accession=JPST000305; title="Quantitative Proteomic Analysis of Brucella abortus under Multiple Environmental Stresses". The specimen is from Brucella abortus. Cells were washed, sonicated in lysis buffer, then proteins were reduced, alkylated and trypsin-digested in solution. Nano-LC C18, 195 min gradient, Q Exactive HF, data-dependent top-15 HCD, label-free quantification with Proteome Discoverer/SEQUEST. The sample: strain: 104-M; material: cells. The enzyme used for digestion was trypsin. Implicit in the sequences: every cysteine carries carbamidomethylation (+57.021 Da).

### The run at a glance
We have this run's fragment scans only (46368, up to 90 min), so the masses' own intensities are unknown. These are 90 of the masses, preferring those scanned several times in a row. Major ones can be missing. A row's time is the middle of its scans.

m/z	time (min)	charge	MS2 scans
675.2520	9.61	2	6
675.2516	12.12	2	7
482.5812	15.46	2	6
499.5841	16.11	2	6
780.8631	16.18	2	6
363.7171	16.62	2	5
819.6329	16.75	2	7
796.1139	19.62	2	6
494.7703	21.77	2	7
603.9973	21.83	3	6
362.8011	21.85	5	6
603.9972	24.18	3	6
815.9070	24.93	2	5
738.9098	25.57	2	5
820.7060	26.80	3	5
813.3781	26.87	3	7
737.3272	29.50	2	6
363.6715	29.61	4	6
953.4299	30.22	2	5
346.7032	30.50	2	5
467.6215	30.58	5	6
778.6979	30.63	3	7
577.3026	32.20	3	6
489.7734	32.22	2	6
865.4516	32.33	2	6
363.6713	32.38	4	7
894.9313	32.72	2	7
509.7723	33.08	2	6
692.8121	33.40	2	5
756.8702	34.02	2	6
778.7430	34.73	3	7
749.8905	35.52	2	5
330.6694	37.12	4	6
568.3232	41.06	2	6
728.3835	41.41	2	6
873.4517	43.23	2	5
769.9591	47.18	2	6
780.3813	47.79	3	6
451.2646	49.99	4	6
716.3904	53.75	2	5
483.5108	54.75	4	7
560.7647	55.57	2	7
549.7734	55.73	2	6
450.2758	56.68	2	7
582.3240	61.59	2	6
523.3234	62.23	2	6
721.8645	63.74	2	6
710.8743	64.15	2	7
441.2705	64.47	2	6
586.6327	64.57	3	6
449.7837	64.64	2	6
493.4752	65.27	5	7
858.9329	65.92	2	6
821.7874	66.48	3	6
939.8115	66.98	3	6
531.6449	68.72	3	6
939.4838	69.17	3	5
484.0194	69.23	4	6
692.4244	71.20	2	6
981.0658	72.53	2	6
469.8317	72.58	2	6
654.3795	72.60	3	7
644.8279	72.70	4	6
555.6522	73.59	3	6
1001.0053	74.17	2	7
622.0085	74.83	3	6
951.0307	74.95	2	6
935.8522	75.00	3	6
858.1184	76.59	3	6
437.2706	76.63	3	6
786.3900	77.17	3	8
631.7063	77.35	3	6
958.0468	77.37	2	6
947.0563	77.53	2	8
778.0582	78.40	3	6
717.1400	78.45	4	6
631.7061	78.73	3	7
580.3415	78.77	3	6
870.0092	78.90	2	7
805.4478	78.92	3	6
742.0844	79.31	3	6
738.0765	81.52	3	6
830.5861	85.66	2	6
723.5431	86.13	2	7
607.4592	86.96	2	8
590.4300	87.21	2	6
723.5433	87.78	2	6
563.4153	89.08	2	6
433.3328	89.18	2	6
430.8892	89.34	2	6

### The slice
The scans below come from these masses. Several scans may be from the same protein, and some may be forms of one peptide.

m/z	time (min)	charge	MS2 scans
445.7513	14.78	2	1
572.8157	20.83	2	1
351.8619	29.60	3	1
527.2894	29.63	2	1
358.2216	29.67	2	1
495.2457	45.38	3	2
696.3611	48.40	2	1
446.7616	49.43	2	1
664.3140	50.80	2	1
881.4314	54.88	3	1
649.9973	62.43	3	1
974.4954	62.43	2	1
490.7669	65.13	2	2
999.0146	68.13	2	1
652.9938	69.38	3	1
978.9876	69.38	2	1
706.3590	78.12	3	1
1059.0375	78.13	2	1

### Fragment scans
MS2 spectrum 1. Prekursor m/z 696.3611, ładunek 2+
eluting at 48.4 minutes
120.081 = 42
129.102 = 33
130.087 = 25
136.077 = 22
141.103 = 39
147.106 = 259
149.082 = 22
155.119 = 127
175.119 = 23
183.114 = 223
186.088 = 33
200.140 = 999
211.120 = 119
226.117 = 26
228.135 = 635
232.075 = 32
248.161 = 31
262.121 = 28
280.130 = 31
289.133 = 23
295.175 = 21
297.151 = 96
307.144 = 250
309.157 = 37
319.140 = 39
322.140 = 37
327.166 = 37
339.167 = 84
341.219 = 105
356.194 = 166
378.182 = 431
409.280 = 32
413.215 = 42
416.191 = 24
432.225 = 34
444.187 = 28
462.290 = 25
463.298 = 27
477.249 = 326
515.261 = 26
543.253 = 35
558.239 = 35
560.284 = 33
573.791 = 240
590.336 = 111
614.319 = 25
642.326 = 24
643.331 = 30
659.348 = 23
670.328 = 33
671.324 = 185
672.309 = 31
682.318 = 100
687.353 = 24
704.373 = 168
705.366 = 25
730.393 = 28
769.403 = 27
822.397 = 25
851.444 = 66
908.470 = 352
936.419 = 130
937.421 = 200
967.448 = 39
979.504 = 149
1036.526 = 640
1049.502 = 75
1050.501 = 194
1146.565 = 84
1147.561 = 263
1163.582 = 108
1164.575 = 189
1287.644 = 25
Ranked matches:
1) NLQGAGFNIVACK 99%
Source protein: Ornithine cyclodeaminase (ocd, Q59175)
Peak annotations: 307.14: y2 | 378.18: y3 | 477.25: y4 | 590.34: y5 | 704.37: y6 | 851.44: y7 | 908.47: y8 | 979.50: y9 | 1036.53: y10 | 1164.58: y11 | 228.14: b2 | 356.19: b3 | 413.22: b4 | 129.10: y1-H2O | 130.09: y1-NH3 | 289.13: y2-H2O | 1147.56: y11-NH3 | 339.17: b3-NH3 | 670.33: b7-H2O | 200.14: a2 | 687.35: precursor-H2O++ | 186.09: QG internal | 232.08: AC internal | 262.12: FN internal | 319.14: GFN internal | 432.23: GFNI internal | 120.08: imm F

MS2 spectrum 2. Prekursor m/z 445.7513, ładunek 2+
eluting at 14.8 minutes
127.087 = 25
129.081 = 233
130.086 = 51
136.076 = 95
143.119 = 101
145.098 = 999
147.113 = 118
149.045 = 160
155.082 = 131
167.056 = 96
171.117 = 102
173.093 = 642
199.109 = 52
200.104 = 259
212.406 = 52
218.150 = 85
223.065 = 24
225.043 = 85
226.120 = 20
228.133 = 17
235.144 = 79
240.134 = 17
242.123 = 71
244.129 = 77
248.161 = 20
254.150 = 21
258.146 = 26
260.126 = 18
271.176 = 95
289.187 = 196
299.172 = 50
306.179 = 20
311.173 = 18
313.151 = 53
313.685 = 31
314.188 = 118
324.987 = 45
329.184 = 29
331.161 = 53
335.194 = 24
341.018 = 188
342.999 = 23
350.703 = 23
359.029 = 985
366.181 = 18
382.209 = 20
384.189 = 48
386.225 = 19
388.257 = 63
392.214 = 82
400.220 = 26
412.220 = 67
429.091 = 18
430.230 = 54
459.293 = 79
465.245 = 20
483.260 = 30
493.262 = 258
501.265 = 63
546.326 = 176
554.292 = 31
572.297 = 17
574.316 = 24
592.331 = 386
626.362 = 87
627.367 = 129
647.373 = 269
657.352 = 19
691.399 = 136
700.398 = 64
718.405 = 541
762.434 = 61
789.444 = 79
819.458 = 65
Ranked matches:
1) TAATSAVAAK 99%
Source protein: Ornithine cyclodeaminase (ocd, Q59175)
Peak annotations: 147.11: y1 | 218.15: y2 | 289.19: y3 | 388.26: y4 | 459.29: y5 | 546.33: y6 | 647.37: y7 | 718.41: y8 | 789.44: y9 | 173.09: b2 | 244.13: b3 | 130.09: y1-NH3 | 271.18: y3-H2O | 700.40: y8-H2O | 350.70: y8-H2O++ | 386.23: y9-H2O++ | 155.08: b2-H2O | 226.12: b3-H2O | 145.10: a2 | 240.13: SAV-H2O internal | 258.15: SAV internal | 260.13: ATS internal | 329.18: SAVA internal | 331.16: AATS internal

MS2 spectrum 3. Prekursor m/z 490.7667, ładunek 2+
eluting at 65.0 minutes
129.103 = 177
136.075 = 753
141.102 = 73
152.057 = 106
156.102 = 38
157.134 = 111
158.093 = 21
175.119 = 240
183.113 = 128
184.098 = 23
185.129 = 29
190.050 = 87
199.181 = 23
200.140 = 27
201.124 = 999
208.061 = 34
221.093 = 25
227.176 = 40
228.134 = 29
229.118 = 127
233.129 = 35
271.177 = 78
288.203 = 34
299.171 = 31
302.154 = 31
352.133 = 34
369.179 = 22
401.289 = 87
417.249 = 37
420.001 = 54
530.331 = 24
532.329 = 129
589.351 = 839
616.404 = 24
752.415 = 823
Ranked matches:
1) DLYGMLLR 99%
Source protein: Ornithine cyclodeaminase (ocd, Q59175)
Peak annotations: 175.12: y1 | 288.20: y2 | 401.29: y3 | 532.33: y4 | 589.35: y5 | 752.42: y6 | 229.12: b2 | 158.09: y1-NH3 | 271.18: y2-NH3 | 201.12: a2 | 199.18: LL-CO internal | 221.09: YG internal | 227.18: LL internal | 302.15: GML internal | 352.13: YGM internal | 136.08: imm Y

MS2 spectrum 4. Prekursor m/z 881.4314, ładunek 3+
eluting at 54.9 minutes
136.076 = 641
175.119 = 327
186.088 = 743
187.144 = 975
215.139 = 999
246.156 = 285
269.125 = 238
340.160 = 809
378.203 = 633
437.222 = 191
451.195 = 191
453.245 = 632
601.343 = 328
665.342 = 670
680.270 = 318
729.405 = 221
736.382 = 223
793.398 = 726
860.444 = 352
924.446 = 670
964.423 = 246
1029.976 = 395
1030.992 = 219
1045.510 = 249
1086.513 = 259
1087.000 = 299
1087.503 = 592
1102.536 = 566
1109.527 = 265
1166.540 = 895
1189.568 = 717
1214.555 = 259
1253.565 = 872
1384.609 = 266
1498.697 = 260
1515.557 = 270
Ranked matches:
1) ANATILTDNMVGAGVHINAVGGDCSGK 90%
Source protein: Ornithine cyclodeaminase (ocd, Q59175)
Peak annotations: 451.20: y4 | 680.27: y7 | 964.42: y10 | 1214.56: y12 | 1498.70: y16 | 1029.98: y21++ | 1086.51: y22++ | 186.09: b2 | 1045.51: b10 | 340.16: b4-H2O | 453.25: b5-H2O

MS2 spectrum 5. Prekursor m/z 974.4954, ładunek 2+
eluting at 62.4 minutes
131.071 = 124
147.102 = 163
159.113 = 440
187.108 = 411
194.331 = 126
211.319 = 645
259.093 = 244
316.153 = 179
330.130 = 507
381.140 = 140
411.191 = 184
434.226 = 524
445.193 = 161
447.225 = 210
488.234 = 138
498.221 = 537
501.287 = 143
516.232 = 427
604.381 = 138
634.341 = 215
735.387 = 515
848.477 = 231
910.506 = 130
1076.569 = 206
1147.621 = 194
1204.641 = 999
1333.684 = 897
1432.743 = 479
Ranked matches:
1) SVEEAVEGADIITTVTADK 99%
Source protein: Ornithine cyclodeaminase (ocd, Q59175)
Peak annotations: 434.23: y4 | 634.34: y6 | 735.39: y7 | 848.48: y8 | 1076.57: y10 | 1147.62: y11 | 1204.64: y12 | 1333.68: y13 | 1432.74: y14 | 187.11: b2 | 316.15: b3 | 445.19: b4 | 516.23: b5 | 498.22: b5-H2O | 159.11: a2 | 488.23: a5 | 259.09: EE internal | 330.13: EEA internal

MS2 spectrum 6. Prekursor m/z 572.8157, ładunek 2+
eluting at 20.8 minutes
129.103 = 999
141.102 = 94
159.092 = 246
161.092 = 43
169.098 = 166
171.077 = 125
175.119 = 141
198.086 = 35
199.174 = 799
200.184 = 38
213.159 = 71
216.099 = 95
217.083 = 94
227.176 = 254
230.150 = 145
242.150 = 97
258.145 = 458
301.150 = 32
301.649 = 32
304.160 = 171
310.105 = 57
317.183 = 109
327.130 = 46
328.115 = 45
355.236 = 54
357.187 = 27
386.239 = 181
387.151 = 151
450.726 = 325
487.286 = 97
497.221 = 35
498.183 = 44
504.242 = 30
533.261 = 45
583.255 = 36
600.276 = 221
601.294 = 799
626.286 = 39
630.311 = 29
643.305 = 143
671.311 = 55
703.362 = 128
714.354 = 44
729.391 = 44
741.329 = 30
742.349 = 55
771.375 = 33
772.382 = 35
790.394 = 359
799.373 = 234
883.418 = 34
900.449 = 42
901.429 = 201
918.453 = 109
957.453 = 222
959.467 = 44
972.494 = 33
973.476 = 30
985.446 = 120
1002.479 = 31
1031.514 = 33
Ranked matches:
1) LLQSESTKPAA 99%
Source protein: Ornithine cyclodeaminase (ocd, Q59175)
Peak annotations: 161.09: y2 | 258.15: y3 | 386.24: y4 | 487.29: y5 | 703.36: y7 | 790.39: y8 | 918.45: y9 | 227.18: b2 | 355.24: b3 | 772.38: y8-H2O | 900.45: y9-H2O | 901.43: y9-NH3 | 450.73: y9-H2O++ | 317.18: STK internal
Likely co-fragmented peptide: RAEQDAAGWKPAEER, charge 3, m/z 571.95; its peaks: 175.12: y1 | 304.16: y2 | 357.19: b3 | 504.24: y4 | 600.28: b5 | 601.29: y5 | 671.31: b6 | 729.39: y6 | 742.35: b7 | 799.37: b8 | 972.49: y8 | 985.45: b9

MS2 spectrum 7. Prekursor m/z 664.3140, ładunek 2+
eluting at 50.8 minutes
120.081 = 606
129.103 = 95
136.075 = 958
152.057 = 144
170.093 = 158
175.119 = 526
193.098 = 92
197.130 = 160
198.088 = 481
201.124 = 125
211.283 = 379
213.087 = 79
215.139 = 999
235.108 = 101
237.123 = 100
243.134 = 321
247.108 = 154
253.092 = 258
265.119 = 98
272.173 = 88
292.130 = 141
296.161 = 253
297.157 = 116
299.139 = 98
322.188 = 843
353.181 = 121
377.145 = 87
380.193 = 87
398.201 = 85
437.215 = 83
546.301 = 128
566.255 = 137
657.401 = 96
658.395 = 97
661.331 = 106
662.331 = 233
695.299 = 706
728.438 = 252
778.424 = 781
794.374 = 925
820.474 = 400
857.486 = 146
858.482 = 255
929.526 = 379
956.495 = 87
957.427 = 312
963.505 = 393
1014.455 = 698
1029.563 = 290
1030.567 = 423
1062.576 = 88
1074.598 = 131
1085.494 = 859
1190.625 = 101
Ranked matches:
1) ELAGYVEEDFR 99%
Source protein: Ornithine cyclodeaminase (ocd, Q59175)
Peak annotations: 175.12: y1 | 322.19: y2 | 437.22: y3 | 566.26: y4 | 695.30: y5 | 794.37: y6 | 957.43: y7 | 1014.46: y8 | 1085.49: y9 | 243.13: b2 | 296.16: b3-H2O | 353.18: b4-H2O | 215.14: a2 | 292.13: AGY internal | 120.08: imm F | 136.08: imm Y

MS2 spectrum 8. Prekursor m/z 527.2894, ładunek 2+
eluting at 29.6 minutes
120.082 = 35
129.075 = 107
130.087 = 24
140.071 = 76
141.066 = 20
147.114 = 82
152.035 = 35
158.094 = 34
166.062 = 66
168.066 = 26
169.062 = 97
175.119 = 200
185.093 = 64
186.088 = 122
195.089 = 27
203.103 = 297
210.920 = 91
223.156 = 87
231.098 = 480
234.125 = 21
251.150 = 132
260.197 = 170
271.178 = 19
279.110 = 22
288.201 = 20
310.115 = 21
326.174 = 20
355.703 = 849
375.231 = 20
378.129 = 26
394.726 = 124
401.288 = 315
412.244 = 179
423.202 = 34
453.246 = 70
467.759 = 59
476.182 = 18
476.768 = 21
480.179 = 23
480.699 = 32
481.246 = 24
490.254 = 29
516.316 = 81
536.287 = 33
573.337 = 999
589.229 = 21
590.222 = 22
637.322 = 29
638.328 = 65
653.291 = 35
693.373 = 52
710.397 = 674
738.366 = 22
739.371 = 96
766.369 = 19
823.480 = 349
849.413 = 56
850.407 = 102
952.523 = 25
Ranked matches:
1) TELHGDILR 99%
Source protein: Ornithine cyclodeaminase (ocd, Q59175)
Peak annotations: 175.12: y1 | 288.20: y2 | 401.29: y3 | 516.32: y4 | 573.34: y5 | 710.40: y6 | 355.70: y6++ | 823.48: y7 | 412.24: y7++ | 952.52: y8 | 476.77: y8++ | 231.10: b2 | 481.25: b4 | 653.29: b6 | 766.37: b7 | 158.09: y1-NH3 | 271.18: y2-NH3 | 693.37: y6-NH3 | 467.76: y8-H2O++ | 326.17: b3-H2O | 203.10: a2 | 453.25: a4 | 195.09: HG internal | 223.16: LH-CO internal | 251.15: LH internal | 310.12: HGD internal | 423.20: LHGD internal

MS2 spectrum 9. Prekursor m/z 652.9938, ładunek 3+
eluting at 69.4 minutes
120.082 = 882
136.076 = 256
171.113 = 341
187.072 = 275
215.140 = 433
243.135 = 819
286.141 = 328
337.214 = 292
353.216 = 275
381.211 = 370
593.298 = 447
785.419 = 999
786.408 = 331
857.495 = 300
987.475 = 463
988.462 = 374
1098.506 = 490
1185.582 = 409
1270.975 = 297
Ranked matches:
1) EGVIELMPTSDGTLYGFK 90%
Source protein: Ornithine cyclodeaminase (ocd, Q59175)
Peak annotations: 785.42: y7 | 987.48: y9 | 1185.58: y11 | 593.30: y11++ | 187.07: b2 | 286.14: b3 | 381.21: b4-H2O | 215.14: TL internal | 243.14: IE internal | 120.08: imm F | 136.08: imm Y

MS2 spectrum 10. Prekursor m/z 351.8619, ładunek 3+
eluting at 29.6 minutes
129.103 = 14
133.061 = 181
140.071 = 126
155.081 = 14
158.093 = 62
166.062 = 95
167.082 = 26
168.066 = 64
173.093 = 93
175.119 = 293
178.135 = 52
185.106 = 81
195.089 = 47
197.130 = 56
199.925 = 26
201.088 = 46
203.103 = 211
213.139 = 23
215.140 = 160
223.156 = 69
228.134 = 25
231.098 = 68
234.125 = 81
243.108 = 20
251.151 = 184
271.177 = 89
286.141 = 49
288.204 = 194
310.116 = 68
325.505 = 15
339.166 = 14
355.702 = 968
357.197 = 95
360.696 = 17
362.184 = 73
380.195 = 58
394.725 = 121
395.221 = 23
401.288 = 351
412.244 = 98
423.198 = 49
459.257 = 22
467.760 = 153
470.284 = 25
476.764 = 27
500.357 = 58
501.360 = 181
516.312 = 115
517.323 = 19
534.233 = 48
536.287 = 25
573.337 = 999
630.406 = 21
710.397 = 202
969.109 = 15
Same neutral mass as scan 8, in a different charge state and at about the same time. Recurring here: that scan's y2, y3, y4, y5, y6, y6++, y7++ and y8++.
Ranked matches:
1) TELHGDILR 99%
Source protein: Ornithine cyclodeaminase (ocd, Q59175)
Peak annotations: 175.12: y1 | 288.20: y2 | 401.29: y3 | 516.31: y4 | 573.34: y5 | 710.40: y6 | 355.70: y6++ | 412.24: y7++ | 476.76: y8++ | 231.10: b2 | 158.09: y1-NH3 | 271.18: y2-NH3 | 467.76: y8-H2O++ | 203.10: a2 | 195.09: HG internal | 223.16: LH-CO internal | 251.15: LH internal | 286.14: GDI internal | 310.12: HGD internal | 362.18: ELH-H2O internal | 380.20: ELH internal | 423.20: LHGD internal

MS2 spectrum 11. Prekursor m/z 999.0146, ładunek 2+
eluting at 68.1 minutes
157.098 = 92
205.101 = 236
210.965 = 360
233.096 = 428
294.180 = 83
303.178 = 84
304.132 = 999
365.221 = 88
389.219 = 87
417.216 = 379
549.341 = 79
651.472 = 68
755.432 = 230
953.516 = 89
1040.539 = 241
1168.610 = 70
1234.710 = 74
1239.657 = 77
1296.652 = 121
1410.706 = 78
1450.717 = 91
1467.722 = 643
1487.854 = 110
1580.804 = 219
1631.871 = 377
Ranked matches:
1) TMAIIGNGAQSEFQALAFK 99%
Source protein: Ornithine cyclodeaminase (ocd, Q59175)
Peak annotations: 294.18: y2 | 365.22: y3 | 549.34: y5 | 953.52: y8 | 1040.54: y9 | 1168.61: y10 | 1239.66: y11 | 1296.65: y12 | 1410.71: y13 | 1467.72: y14 | 1580.80: y15 | 233.10: b2 | 304.13: b3 | 417.22: b4 | 1450.72: y14-NH3 | 205.10: a2 | 389.22: a4

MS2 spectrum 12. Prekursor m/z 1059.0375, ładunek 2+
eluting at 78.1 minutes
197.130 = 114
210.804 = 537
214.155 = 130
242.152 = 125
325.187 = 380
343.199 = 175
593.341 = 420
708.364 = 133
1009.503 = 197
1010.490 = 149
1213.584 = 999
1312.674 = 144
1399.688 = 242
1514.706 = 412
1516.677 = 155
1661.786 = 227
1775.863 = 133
Ranked matches:
1) QITLFDSVGFATEDFSALR 99%
Source protein: Ornithine cyclodeaminase (ocd, Q59175)
Peak annotations: 593.34: y5 | 708.36: y6 | 1009.50: y9 | 1213.58: y11 | 1312.67: y12 | 1399.69: y13 | 1514.71: y14 | 1661.79: y15 | 242.15: b2 | 343.20: b3 | 325.19: b3-H2O | 214.16: a2

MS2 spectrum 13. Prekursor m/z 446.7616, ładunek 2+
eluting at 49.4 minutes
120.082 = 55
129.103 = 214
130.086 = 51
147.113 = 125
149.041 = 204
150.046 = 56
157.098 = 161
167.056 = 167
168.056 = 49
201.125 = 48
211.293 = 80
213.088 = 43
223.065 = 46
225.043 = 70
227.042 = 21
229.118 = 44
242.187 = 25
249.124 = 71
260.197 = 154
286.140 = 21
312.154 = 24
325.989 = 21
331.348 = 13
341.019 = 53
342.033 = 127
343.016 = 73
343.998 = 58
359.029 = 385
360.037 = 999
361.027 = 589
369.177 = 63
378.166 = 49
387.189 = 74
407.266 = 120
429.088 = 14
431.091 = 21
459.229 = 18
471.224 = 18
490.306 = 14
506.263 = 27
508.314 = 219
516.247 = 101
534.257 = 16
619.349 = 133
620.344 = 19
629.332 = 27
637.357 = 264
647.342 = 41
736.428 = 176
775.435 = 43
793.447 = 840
Ranked matches:
1) VGVETFLK 99%
Source protein: Ornithine cyclodeaminase (ocd, Q59175)
Peak annotations: 147.11: y1 | 260.20: y2 | 407.27: y3 | 508.31: y4 | 637.36: y5 | 736.43: y6 | 793.45: y7 | 157.10: b2 | 130.09: y1-NH3 | 242.19: y2-H2O | 490.31: y4-H2O | 619.35: y5-H2O | 775.44: y7-H2O | 129.10: a2 | 201.13: VE-CO internal | 229.12: VE internal | 249.12: TF internal | 286.14: GVE internal | 378.17: ETF internal | 387.19: GVET internal | 120.08: imm F

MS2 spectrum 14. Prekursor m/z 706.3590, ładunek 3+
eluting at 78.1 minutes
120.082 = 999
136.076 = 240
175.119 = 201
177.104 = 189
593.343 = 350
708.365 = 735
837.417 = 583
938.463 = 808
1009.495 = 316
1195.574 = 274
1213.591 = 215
The same neutral mass as scan 12, in a different charge state and at about the same time. The peaks in common include that scan's y5, y6, y9 and y11.
Ranked matches:
1) QITLFDSVGFATEDFSALR 90%
Source protein: Ornithine cyclodeaminase (ocd, Q59175)
Peak annotations: 175.12: y1 | 593.34: y5 | 708.37: y6 | 837.42: y7 | 938.46: y8 | 1009.50: y9 | 1213.59: y11 | 1195.57: y11-H2O | 120.08: imm F

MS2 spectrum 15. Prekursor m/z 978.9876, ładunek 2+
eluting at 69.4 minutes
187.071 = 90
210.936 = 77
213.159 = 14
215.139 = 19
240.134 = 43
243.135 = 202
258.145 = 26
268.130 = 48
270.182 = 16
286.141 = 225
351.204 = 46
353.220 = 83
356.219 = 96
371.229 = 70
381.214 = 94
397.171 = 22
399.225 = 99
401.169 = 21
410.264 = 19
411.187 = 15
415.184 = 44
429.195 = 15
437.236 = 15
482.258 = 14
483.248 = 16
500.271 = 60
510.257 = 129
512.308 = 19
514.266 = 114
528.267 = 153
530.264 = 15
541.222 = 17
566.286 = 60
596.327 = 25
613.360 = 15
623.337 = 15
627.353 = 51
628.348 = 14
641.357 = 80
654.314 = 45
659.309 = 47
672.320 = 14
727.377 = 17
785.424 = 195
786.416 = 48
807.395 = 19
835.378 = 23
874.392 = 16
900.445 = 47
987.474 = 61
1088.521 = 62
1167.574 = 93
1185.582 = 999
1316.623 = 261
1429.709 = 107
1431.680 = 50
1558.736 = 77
The same neutral mass as scan 9, in a different charge state and at about the same time. Shared peaks include scan 9's b2, b3, y7, y9 and y11.
Ranked matches:
1) EGVIELMPTSDGTLYGFK 99%
Source protein: Ornithine cyclodeaminase (ocd, Q59175)
Peak annotations: 351.20: y3 | 514.27: y4 | 627.35: y5 | 785.42: y7 | 900.45: y8 | 987.47: y9 | 1088.52: y10 | 1185.58: y11 | 1316.62: y12 | 1429.71: y13 | 1558.74: y14 | 187.07: b2 | 286.14: b3 | 399.23: b4 | 528.27: b5 | 641.36: b6 | 1167.57: y11-H2O | 268.13: b3-H2O | 381.21: b4-H2O | 510.26: b5-H2O | 623.34: b6-H2O | 258.15: a3 | 371.23: a4 | 500.27: a5 | 613.36: a6 | 213.16: VI internal | 215.14: TL internal | 243.14: IE internal | 270.18: GVI internal | 356.22: IEL internal | 401.17: PTSD internal

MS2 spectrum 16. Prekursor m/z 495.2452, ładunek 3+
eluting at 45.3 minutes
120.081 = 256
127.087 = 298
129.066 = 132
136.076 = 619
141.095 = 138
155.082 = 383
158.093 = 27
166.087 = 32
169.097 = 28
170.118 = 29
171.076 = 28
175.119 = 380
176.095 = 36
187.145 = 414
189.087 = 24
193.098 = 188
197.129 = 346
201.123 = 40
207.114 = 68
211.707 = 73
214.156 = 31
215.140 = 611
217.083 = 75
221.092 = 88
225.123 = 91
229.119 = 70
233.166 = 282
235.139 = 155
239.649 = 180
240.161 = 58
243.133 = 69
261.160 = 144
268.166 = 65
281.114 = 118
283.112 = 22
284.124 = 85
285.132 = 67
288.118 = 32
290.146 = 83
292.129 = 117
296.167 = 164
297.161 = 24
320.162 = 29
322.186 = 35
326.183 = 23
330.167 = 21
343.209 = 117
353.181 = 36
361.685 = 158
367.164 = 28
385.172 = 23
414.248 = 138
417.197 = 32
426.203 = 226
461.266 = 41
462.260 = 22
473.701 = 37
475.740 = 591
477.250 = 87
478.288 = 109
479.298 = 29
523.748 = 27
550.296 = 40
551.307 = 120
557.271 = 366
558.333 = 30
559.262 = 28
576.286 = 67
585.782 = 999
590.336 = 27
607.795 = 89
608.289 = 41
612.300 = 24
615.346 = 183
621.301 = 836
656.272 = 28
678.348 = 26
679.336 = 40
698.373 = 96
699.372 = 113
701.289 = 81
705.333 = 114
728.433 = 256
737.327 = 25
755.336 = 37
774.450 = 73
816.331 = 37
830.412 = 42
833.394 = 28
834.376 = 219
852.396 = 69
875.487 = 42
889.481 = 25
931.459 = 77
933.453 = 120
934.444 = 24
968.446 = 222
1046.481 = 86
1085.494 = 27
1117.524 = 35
Relative to scan 7, this peptide measures about 156.10 Da heavier. The peaks in common include that scan's b2 and y1. Moved by the same mass: scan 7's y2 to 478.29 (y3 here).
Ranked matches:
1) ELAGYVEEDFRR 99%
Source protein: Ornithine cyclodeaminase (ocd, Q59175)
Peak annotations: 175.12: y1 | 478.29: y3 | 239.65: y3++ | 297.16: y4++ | 361.69: y5++ | 426.20: y6++ | 475.74: y7++ | 557.27: y8++ | 585.78: y9++ | 621.30: y10++ | 243.13: b2 | 158.09: y1-NH3 | 461.27: y3-NH3 | 576.29: y4-NH3 | 705.33: y5-NH3 | 833.39: y6-H2O | 834.38: y6-NH3 | 417.20: y6-H2O++ | 933.45: y7-NH3 | 612.30: y10-H2O++ | 225.12: b2-H2O | 353.18: b4-H2O | 215.14: a2 | 129.07: AG internal | 193.10: GY-CO internal | 201.12: VE-CO internal | 221.09: GY internal | 229.12: VE internal | 292.13: AGY internal | 320.16: GYV internal | 120.08: imm F | 136.08: imm Y

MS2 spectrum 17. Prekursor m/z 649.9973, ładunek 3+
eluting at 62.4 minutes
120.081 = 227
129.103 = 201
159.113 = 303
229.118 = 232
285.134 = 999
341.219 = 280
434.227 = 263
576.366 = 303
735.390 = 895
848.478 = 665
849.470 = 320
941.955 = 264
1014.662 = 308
The same neutral mass as scan 5, in a different charge state and at about the same time. The peaks in common include that scan's y4, y7 and y8.
Ranked matches:
1) SVEEAVEGADIITTVTADK 60%
2) another sequence or form 40%
Source protein: Ornithine cyclodeaminase (ocd, Q59175), if the peptide is right
Peak annotations: 434.23: y4 | 735.39: y7 | 848.48: y8 | 129.10: y1-H2O | 159.11: a2 | 229.12: VE internal

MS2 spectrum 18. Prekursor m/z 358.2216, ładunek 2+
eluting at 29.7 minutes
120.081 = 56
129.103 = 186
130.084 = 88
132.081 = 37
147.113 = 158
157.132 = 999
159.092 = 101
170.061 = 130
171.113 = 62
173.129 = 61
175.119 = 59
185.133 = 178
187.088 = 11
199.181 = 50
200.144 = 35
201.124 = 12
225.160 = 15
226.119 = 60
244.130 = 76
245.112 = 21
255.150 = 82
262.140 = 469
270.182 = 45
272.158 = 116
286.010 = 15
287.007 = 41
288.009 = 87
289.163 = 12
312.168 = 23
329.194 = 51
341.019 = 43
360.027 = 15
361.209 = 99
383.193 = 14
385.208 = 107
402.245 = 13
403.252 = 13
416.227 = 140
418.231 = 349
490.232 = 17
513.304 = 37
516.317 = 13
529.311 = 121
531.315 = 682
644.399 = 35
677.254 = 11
Ranked matches:
1) AILGVDK 99%
Source protein: Ornithine cyclodeaminase (ocd, Q59175)
Peak annotations: 147.11: y1 | 262.14: y2 | 361.21: y3 | 418.23: y4 | 531.32: y5 | 644.40: y6 | 129.10: y1-H2O | 244.13: y2-H2O | 245.11: y2-NH3 | 513.30: y5-H2O | 157.13: a2 | 171.11: LG internal | 270.18: LGV internal | 385.21: LGVD internal

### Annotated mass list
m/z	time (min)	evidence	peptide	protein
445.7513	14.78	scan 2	TAATSAVAAK	ocd
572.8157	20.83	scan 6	LLQSESTKPAA	ocd
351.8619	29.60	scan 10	TELHGDILR	ocd
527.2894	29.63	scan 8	TELHGDILR	ocd
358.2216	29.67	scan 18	AILGVDK	ocd
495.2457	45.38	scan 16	ELAGYVEEDFRR	ocd
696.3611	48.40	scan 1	NLQGAGFNIVACK	ocd
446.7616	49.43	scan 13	VGVETFLK	ocd
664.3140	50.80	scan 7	ELAGYVEEDFR	ocd
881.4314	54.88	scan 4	ANATILTDNMVGAGVHINAVGGDCSGK	ocd
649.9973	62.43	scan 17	SVEEAVEGADIITTVTADK (uncertain)	ocd, if the peptide is right
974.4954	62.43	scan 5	SVEEAVEGADIITTVTADK	ocd
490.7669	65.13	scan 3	DLYGMLLR	ocd
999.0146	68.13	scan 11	TMAIIGNGAQSEFQALAFK	ocd
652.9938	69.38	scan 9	EGVIELMPTSDGTLYGFK	ocd
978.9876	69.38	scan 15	EGVIELMPTSDGTLYGFK	ocd
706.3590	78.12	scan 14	QITLFDSVGFATEDFSALR	ocd
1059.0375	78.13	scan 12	QITLFDSVGFATEDFSALR	ocd

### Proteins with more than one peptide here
- Scans 1, 2, 3, 4, 5, 6, 7, 8, 9, 10, 11, 12, 13, 14, 15, 16 and 18: 14 peptides of Ornithine cyclodeaminase (ocd, Q59175). These scans cover residues 25-44, 60-77, 121-130, 139-164, 181-248, 294-312, 338-345 and 349-359 of its 359 residues. Scan 17 may belong here too.